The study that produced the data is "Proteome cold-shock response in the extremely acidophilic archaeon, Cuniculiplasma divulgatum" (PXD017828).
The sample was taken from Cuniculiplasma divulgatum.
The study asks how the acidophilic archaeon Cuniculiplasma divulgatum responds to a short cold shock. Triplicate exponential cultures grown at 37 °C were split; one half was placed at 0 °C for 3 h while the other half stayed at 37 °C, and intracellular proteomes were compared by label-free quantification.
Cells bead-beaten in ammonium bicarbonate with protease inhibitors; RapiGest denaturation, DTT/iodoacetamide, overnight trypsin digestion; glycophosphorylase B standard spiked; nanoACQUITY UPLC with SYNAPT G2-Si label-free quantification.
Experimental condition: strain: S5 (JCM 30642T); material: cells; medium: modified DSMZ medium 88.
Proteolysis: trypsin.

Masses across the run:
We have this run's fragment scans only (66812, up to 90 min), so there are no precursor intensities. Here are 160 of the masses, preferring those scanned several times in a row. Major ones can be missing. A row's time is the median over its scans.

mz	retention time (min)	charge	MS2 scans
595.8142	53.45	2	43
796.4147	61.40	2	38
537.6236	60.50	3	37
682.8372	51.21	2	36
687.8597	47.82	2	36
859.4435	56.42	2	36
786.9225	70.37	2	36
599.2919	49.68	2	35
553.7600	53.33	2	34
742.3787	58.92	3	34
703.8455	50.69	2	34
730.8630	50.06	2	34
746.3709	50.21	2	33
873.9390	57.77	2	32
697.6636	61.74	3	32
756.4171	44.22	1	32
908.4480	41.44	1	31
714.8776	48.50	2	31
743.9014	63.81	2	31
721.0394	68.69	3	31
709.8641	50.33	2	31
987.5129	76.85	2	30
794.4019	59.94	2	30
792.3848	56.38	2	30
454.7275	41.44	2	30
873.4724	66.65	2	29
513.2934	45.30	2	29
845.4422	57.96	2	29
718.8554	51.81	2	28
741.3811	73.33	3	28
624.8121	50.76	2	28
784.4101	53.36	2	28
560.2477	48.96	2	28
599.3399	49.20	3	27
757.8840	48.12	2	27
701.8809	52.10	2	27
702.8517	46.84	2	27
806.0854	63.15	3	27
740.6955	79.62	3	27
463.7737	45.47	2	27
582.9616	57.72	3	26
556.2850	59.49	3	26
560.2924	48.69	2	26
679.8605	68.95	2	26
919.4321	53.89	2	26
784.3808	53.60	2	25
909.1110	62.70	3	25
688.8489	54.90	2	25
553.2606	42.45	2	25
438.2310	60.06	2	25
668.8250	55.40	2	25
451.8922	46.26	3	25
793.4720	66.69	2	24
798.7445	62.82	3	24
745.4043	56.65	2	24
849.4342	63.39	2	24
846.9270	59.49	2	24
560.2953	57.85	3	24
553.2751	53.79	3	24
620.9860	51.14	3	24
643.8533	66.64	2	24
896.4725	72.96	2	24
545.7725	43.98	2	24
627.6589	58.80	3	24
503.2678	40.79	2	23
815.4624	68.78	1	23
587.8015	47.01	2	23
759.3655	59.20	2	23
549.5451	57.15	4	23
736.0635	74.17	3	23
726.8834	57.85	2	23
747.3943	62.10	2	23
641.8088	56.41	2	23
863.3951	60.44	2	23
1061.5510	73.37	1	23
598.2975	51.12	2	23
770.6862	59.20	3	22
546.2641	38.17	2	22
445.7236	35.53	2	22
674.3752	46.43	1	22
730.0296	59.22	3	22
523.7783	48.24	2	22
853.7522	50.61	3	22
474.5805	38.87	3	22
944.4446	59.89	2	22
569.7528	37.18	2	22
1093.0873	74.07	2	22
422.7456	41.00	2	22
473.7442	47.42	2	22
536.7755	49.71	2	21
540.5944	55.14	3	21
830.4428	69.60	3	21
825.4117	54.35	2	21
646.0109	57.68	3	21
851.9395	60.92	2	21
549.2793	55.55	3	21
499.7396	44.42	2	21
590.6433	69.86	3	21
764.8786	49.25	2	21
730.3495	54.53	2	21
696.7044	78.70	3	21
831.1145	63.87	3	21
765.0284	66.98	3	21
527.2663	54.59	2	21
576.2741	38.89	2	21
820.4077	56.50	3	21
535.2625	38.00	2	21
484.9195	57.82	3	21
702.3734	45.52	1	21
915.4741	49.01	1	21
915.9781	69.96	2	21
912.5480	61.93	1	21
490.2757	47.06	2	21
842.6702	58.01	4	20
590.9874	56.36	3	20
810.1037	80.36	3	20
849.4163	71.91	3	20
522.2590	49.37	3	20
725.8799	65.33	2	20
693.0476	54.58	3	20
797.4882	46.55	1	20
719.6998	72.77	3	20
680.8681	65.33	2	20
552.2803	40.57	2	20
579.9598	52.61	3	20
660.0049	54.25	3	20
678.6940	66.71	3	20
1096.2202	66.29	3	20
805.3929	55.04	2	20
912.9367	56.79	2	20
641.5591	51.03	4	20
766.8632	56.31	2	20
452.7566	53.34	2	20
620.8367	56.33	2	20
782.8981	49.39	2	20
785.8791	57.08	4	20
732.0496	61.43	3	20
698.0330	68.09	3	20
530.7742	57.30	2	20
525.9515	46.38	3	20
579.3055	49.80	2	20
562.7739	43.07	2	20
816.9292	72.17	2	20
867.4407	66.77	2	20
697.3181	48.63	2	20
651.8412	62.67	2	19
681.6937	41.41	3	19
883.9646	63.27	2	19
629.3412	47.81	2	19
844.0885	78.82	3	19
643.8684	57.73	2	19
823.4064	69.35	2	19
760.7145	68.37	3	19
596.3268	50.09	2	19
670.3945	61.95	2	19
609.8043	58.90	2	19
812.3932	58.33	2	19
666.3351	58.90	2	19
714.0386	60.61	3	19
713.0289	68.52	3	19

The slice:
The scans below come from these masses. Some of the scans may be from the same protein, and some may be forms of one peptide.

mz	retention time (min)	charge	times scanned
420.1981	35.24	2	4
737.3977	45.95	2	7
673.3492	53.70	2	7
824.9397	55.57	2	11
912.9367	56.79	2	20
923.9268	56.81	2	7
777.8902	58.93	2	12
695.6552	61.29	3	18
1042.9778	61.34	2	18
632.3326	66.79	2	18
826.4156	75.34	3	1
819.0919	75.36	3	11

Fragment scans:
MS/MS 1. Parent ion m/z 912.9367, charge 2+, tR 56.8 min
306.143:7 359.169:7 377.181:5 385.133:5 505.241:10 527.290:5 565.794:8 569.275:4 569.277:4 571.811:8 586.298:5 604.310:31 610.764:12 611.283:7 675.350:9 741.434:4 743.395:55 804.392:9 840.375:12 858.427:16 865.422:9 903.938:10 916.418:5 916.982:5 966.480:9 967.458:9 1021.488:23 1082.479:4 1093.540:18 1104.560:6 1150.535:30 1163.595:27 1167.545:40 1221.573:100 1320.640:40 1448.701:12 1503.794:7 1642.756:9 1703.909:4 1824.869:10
Hits:
- GFTAQVAEYDPDGDVIK [very strong, 99%]
Protein: Large ribosomal subunit protein uL18 (rpl18, A0A1N5VZP3)
What each peak is:
306.14 → b3
359.17 → b4-H2O
377.18 → b4
505.24 → b5
586.30 → b6-H2O
604.31 → b6
611.28 → y11²⁺
675.35 → b7
743.40 → y7
804.39 → b8
858.43 → y8
903.94 → precursor-H2O²⁺
967.46 → b9
1021.49 → y9
1082.48 → b10
1150.54 → y10
1221.57 → y11
1320.64 → y12
1448.70 → y13
1824.87 → precursor

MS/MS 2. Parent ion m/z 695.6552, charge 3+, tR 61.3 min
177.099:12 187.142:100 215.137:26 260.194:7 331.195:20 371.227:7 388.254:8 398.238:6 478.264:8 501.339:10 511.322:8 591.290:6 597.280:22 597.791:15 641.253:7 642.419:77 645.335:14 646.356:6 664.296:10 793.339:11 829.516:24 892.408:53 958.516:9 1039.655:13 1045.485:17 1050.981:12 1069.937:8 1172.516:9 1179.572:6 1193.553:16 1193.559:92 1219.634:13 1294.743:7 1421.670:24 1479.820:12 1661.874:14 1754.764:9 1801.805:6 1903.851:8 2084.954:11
Hits:
- GFTDSGVEVPC(cam)SEEIFPSK [strong, 90%]
Protein: Large ribosomal subunit protein uL18 (rpl18, A0A1N5VZP3)
What each peak is:
331.20 → y3
478.26 → y4
597.28 → y10²⁺
664.30 → b7
793.34 → b8
892.41 → b9
1193.55 → y10
1421.67 → y12
1754.76 → b16
2084.95 → precursor

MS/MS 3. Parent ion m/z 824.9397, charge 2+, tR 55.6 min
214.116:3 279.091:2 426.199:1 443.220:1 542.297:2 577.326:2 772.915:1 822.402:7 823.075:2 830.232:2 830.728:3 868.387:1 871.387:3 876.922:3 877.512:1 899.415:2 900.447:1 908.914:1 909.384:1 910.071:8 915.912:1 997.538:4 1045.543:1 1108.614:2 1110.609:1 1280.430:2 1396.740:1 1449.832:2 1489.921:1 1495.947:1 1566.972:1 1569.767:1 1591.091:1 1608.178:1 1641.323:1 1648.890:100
Hits:
- VGATNVTEGVTVVQFK [weak, 60%]
- other [weak, 40%]
Protein: Predicted metal-binding protein (CSP5_1776, A0A1N5WDS6), if the peptide is right
What each peak is:
426.20 → b5-NH3
443.22 → b5
542.30 → b6
877.51 → y8
1648.89 → precursor

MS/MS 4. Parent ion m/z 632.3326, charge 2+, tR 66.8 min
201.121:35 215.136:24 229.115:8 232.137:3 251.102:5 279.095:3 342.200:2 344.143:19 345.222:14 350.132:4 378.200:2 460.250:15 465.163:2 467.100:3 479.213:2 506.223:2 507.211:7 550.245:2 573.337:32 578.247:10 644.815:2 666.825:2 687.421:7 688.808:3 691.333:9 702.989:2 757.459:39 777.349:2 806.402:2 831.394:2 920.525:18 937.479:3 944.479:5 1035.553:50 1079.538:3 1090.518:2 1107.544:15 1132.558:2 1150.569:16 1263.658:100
Hits:
- DIDYAILDIGR [very strong, 98%]
Protein: Large ribosomal subunit protein uL18 (rpl18, A0A1N5VZP3)
What each peak is:
201.12 → a2
229.12 → b2
232.14 → y2
344.14 → b3
345.22 → y3
350.13 → internal DYA
460.25 → y4
479.21 → a4
507.21 → b4
573.34 → y5
578.25 → b5
691.33 → b6
757.46 → y7
920.53 → y8
1035.55 → y9
1263.66 → precursor

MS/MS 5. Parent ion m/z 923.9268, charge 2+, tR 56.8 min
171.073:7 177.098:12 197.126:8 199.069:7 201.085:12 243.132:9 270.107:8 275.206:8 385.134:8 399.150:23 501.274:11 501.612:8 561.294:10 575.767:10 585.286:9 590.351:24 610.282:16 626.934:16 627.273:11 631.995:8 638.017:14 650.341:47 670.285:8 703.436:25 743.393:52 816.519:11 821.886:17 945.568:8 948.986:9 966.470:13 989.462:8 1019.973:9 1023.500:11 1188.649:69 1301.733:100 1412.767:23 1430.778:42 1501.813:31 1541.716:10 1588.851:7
Hits:
- GFTAQVAEYDPDGDVIK with a sodium ion in place of a proton (+21.982 Da); the site is not settled [weak, 40%]
- other [weak, 60%]
Protein: Large ribosomal subunit protein uL18 (rpl18, A0A1N5VZP3), if the peptide is right
What each peak is:
743.39 → y7
821.89 → y15²⁺
1541.72 → y14

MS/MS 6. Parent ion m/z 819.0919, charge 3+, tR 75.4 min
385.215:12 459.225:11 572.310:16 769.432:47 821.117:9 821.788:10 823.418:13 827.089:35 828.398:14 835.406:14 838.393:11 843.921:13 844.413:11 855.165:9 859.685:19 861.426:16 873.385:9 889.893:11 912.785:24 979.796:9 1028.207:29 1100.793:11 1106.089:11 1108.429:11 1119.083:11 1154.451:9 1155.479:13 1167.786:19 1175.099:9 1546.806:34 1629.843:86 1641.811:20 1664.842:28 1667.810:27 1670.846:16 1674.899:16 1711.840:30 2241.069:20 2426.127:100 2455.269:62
Hits:
- MIDVIPEGTSTLVC(cam)GLPGIGNVGR [weak, 60%]
- other [weak, 40%]
Protein: ATP-grasp superfamily enzyme (CPM_1529, A0A1R4A8R3), if the peptide is right
What each peak is:
385.22 → y8²⁺
459.23 → b4
572.31 → b5
769.43 → y8
1106.09 → y22²⁺
2455.27 → precursor

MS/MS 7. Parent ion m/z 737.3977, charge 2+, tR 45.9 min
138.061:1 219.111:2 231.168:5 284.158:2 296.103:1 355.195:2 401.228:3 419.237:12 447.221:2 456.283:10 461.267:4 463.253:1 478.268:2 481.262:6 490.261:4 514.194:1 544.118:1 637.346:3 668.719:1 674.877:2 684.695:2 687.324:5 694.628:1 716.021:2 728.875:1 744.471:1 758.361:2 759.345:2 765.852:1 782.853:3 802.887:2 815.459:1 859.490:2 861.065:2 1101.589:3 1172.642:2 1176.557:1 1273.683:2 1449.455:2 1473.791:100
Hits:
- VTTANQDVALSNIK [strong, 90%]
Protein: Predicted metal-binding protein (CSP5_1776, A0A1N5WDS6)
What each peak is:
284.16 → b3-H2O
355.20 → b4-H2O
461.27 → y4
637.35 → y12²⁺
728.88 → precursor-NH3²⁺
744.47 → y7
859.49 → y8
1101.59 → y10
1172.64 → y11
1273.68 → y12
1473.79 → precursor

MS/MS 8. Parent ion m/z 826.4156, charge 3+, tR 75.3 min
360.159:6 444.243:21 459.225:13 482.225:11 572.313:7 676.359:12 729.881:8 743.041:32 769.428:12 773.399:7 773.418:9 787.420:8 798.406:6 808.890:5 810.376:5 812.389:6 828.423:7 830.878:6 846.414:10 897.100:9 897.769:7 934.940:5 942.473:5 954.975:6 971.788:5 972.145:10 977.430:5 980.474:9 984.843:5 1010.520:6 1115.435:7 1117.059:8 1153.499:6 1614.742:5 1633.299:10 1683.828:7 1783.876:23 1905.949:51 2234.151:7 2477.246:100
Hits:
- MIDVIPEGTSTLVC(cam)GLPGIGNVGR with a sodium ion in place of a proton (+21.982 Da); the site is not settled [weak, 40%]
- other [weak, 60%]
Protein: ATP-grasp superfamily enzyme (CPM_1529, A0A1R4A8R3), if the peptide is right
What each peak is:
360.16 → b3
459.23 → b4
572.31 → b5
769.43 → y8
1117.06 → y22²⁺
1905.95 → y19
2477.25 → precursor

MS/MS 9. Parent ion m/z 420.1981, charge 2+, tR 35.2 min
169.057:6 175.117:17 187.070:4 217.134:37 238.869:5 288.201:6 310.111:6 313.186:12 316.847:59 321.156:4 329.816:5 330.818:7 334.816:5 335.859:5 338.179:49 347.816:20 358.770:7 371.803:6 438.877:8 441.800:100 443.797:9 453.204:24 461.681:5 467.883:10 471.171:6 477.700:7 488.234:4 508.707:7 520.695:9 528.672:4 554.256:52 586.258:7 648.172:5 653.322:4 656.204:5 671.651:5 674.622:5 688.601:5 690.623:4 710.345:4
Hits:
- EGVTDYR [very strong, 99%]
Protein: Large ribosomal subunit protein uL18 (rpl18, A0A1N5VZP3)
What each peak is:
175.12 → y1
187.07 → b2
321.16 → y2-NH3
338.18 → y2
453.20 → y3
554.26 → y4
653.32 → y5
710.35 → y6

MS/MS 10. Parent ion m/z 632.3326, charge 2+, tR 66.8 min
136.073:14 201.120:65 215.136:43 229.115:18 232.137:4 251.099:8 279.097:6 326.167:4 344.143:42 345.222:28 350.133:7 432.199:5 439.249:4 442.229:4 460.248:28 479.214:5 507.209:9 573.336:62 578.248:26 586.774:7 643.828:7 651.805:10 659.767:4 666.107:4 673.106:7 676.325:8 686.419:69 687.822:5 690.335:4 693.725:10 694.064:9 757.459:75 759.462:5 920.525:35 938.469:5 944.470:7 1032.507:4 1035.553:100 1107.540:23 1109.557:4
The same precursor as scan 4 and at about the same time. Recurring here: that scan's b5, y2, y3, y4, y5, y7, y8 and y9.
Hits:
- DIDYAILDIGR [very strong, 99%]
Protein: Large ribosomal subunit protein uL18 (rpl18, A0A1N5VZP3)
What each peak is:
136.07 → immonium Y
201.12 → a2
229.12 → b2
232.14 → y2
279.10 → internal DY
344.14 → b3
345.22 → y3
350.13 → internal DYA
460.25 → y4
479.21 → a4
507.21 → b4
573.34 → y5
578.25 → b5
686.42 → y6
757.46 → y7
920.53 → y8
1032.51 → b9
1035.55 → y9

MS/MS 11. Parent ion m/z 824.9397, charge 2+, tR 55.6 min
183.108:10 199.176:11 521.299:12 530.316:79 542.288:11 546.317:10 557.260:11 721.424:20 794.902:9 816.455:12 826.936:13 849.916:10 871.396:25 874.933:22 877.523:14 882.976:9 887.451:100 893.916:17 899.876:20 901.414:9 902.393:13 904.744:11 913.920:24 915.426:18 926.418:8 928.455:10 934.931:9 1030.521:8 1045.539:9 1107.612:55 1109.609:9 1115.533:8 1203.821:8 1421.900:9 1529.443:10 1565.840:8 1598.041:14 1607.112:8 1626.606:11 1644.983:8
Hits:
- VGATNVTEGVTVVQFK [strong, 90%]
Protein: Predicted metal-binding protein (CSP5_1776, A0A1N5WDS6)
What each peak is:
521.30 → y4
542.29 → b6
721.42 → y6
877.52 → y8
928.46 → b10
1107.61 → y10

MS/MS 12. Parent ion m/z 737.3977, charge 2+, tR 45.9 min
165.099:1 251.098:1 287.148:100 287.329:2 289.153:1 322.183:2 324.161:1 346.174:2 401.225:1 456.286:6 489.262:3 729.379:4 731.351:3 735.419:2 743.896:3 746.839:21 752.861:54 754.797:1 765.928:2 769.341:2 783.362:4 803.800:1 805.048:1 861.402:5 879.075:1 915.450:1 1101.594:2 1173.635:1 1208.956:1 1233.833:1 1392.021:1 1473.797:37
Hits:
- VTTANQDVALSNIK [weak, 60%]
- other [weak, 40%]
Protein: Predicted metal-binding protein (CSP5_1776, A0A1N5WDS6), if the peptide is right
What each peak is:
1101.59 → y10
1473.80 → precursor

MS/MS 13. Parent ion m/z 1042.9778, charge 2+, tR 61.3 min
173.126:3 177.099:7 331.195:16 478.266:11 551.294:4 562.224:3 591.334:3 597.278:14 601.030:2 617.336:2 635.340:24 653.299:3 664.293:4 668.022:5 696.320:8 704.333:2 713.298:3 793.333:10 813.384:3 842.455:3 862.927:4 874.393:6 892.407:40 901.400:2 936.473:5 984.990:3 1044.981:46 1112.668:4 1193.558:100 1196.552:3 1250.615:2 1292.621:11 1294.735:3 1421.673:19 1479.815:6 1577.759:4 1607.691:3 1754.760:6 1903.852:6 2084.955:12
The same neutral mass as scan 2, at another charge and at about the same time. The peaks in common include scan 2's b8, b9, b16, y3, y4, y10, y10²⁺ and y12.
Hits:
- GFTDSGVEVPC(cam)SEEIFPSK [strong, 90%]
Protein: Large ribosomal subunit protein uL18 (rpl18, A0A1N5VZP3)
What each peak is:
331.20 → y3
478.27 → y4
597.28 → y10²⁺
664.29 → b7
793.33 → b8
874.39 → b9-H2O
892.41 → b9
936.47 → y8
1193.56 → y10
1292.62 → y11
1421.67 → y12
1577.76 → y14
1607.69 → b15
1754.76 → b16
2084.96 → precursor

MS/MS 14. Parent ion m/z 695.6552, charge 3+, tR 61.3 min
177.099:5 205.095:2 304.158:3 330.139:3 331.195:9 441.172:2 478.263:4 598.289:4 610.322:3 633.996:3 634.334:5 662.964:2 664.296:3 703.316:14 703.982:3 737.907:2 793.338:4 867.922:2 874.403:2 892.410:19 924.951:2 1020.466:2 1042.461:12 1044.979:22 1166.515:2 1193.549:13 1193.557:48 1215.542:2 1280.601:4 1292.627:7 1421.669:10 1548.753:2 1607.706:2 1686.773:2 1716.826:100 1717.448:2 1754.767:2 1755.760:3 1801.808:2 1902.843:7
Same precursor as scan 2 and at about the same time. The peaks in common include that scan's b7, b8, b9, b16, y3, y4, y10 and y12.
Hits:
- GFTDSGVEVPC(cam)SEEIFPSK [strong, 90%]
Protein: Large ribosomal subunit protein uL18 (rpl18, A0A1N5VZP3)
What each peak is:
177.10 → a2
205.10 → b2
331.20 → y3
478.26 → y4
664.30 → b7
793.34 → b8
874.40 → b9-H2O
892.41 → b9
1193.55 → y10
1292.63 → y11
1421.67 → y12
1607.71 → b15
1754.77 → b16
1755.76 → b16 isotope

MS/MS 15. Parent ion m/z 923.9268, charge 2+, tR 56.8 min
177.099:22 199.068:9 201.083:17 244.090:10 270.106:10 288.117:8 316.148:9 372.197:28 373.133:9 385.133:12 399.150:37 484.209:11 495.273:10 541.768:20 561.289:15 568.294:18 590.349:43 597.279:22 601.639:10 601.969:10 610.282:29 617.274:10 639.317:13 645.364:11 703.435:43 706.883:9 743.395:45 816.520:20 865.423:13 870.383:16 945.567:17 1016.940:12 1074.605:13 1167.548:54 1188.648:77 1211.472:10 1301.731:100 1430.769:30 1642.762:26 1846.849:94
Hits:
- GFTAQVAEYDPDGDVIK plus a sodium ion in place of a proton (+21.982 Da), site not determined [very weak, 35%]
- other [moderate, 65%]
Protein: Large ribosomal subunit protein uL18 (rpl18, A0A1N5VZP3), if the peptide is right
What each peak is:
177.10 → a2
743.40 → y7
1642.76 → y15
1846.85 → precursor

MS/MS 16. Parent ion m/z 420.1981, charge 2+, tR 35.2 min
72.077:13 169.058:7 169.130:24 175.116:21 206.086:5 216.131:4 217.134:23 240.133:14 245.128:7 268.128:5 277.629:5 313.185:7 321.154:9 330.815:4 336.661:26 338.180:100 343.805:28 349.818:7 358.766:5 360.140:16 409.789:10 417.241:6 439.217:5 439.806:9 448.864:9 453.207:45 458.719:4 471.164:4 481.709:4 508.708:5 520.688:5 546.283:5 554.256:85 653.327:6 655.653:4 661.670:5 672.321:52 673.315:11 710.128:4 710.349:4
Same precursor as scan 9 and at about the same time. Recurring here: scan 9's y1, y2, y3, y4, y5 and y6.
Hits:
- EGVTDYR [very strong, 99%]
Protein: Large ribosomal subunit protein uL18 (rpl18, A0A1N5VZP3)
What each peak is:
169.06 → b2-H2O
175.12 → y1
268.13 → b3-H2O
277.63 → y4²⁺
321.15 → y2-NH3
338.18 → y2
453.21 → y3
554.26 → y4
653.33 → y5
710.35 → y6

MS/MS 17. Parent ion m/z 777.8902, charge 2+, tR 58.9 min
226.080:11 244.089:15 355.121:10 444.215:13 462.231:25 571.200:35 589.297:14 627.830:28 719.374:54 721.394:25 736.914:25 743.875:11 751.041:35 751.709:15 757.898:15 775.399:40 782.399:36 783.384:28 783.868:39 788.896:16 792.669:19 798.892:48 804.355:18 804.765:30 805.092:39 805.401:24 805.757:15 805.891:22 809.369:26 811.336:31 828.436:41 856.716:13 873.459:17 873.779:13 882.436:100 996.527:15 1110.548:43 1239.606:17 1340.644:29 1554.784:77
Hits: no confident match

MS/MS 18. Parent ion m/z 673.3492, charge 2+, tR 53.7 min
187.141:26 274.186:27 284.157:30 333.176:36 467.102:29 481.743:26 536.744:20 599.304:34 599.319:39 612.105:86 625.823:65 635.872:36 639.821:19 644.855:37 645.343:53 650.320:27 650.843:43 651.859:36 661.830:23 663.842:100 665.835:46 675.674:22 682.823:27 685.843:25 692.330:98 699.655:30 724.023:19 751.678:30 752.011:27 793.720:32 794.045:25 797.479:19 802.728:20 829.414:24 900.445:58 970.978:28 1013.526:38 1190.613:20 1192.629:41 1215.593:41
Hits:
- VTTANQDVALSNI [moderate, 75%]
- other [very weak, 25%]
Protein: Predicted metal-binding protein (CSP5_1776, A0A1N5WDS6), if the peptide is right
What each peak is:
284.16 → b3-H2O
333.18 → y3
829.41 → b8
900.45 → b9
1013.53 → b10

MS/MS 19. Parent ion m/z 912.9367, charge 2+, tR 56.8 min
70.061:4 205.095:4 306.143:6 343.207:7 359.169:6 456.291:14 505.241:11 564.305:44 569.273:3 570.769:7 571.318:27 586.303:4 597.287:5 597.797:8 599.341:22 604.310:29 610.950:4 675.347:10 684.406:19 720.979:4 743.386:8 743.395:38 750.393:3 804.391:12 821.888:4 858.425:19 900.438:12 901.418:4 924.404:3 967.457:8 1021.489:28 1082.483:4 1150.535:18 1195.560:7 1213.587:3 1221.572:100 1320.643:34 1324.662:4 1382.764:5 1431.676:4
The same precursor as scan 1 and at about the same time. Recurring here: that scan's b9, b10, y7, y8, y9, y10, y11 and y12.
Hits:
- GFTAQVAEYDPDGDVIK [very strong, 99%]
Protein: Large ribosomal subunit protein uL18 (rpl18, A0A1N5VZP3)
What each peak is:
205.10 → b2
306.14 → b3
359.17 → b4-H2O
505.24 → b5
586.30 → b6-H2O
597.29 → internal PDGDVI
604.31 → b6
675.35 → b7
743.40 → y7
804.39 → b8
858.43 → y8
967.46 → b9
1021.49 → y9
1082.48 → b10
1150.54 → y10
1221.57 → y11
1320.64 → y12
1431.68 → y13-NH3

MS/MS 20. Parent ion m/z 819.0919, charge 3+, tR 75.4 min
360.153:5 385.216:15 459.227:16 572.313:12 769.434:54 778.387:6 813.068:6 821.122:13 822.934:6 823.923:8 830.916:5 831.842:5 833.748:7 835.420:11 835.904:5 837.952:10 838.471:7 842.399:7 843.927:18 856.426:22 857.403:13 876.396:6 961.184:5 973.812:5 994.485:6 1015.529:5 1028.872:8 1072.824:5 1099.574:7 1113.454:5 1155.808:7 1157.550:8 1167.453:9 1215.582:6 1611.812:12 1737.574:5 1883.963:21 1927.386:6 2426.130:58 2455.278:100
Hits:
- MIDVIPEGTSTLVC(cam)GLPGIGNVGR [weak, 60%]
- other [weak, 40%]
Protein: ATP-grasp superfamily enzyme (CPM_1529, A0A1R4A8R3), if the peptide is right
What each peak is:
360.15 → b3
385.22 → y8²⁺
459.23 → b4
572.31 → b5
769.43 → y8
1099.57 → y11
1883.96 → y19
2455.28 → precursor

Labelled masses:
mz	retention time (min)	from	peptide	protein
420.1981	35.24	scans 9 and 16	EGVTDYR	rpl18
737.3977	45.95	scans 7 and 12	VTTANQDVALSNIK	Predicted metal-binding protein (A0A1N5WDS6)
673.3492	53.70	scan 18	VTTANQDVALSNI (uncertain)	Predicted metal-binding protein (A0A1N5WDS6), if the peptide is right
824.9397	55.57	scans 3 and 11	VGATNVTEGVTVVQFK	Predicted metal-binding protein (A0A1N5WDS6)
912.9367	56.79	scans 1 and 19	GFTAQVAEYDPDGDVIK	rpl18
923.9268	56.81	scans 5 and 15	GFTAQVAEYDPDGDVIK with a sodium ion in place of a proton (+21.982 Da) (unlocalised) (only a guess)	rpl18, if the peptide is right
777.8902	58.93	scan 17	no label	-
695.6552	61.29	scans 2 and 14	GFTDSGVEVPC(cam)SEEIFPSK	rpl18
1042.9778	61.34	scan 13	GFTDSGVEVPC(cam)SEEIFPSK	rpl18
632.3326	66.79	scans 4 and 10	DIDYAILDIGR	rpl18
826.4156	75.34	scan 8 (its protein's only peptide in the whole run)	MIDVIPEGTSTLVC(cam)GLPGIGNVGR + a sodium ion in place of a proton (+21.982 Da) (site open) (only a guess)	ATP-grasp superfamily enzyme (A0A1R4A8R3), if the peptide is right (rests on one peptide)
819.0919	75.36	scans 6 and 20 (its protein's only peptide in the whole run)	MIDVIPEGTSTLVC(cam)GLPGIGNVGR (uncertain)	ATP-grasp superfamily enzyme (A0A1R4A8R3), if the peptide is right (rests on one peptide)

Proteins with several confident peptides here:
- Scans 1, 2, 4, 9, 10, 13, 14, 16 and 19: 4 peptides of Large ribosomal subunit protein uL18 (rpl18, A0A1N5VZP3). These scans cover residues 12-18, 39-55, 92-102 and 117-135 of its 161 residues. Scans 5 and 15 may belong here too.
- Scans 7 and 11: 2 peptides of Predicted metal-binding protein (CSP5_1776, A0A1N5WDS6). These scans cover residues 27-42 and 107-120 of its 213 residues. Scans 3, 12 and 18 may belong here too.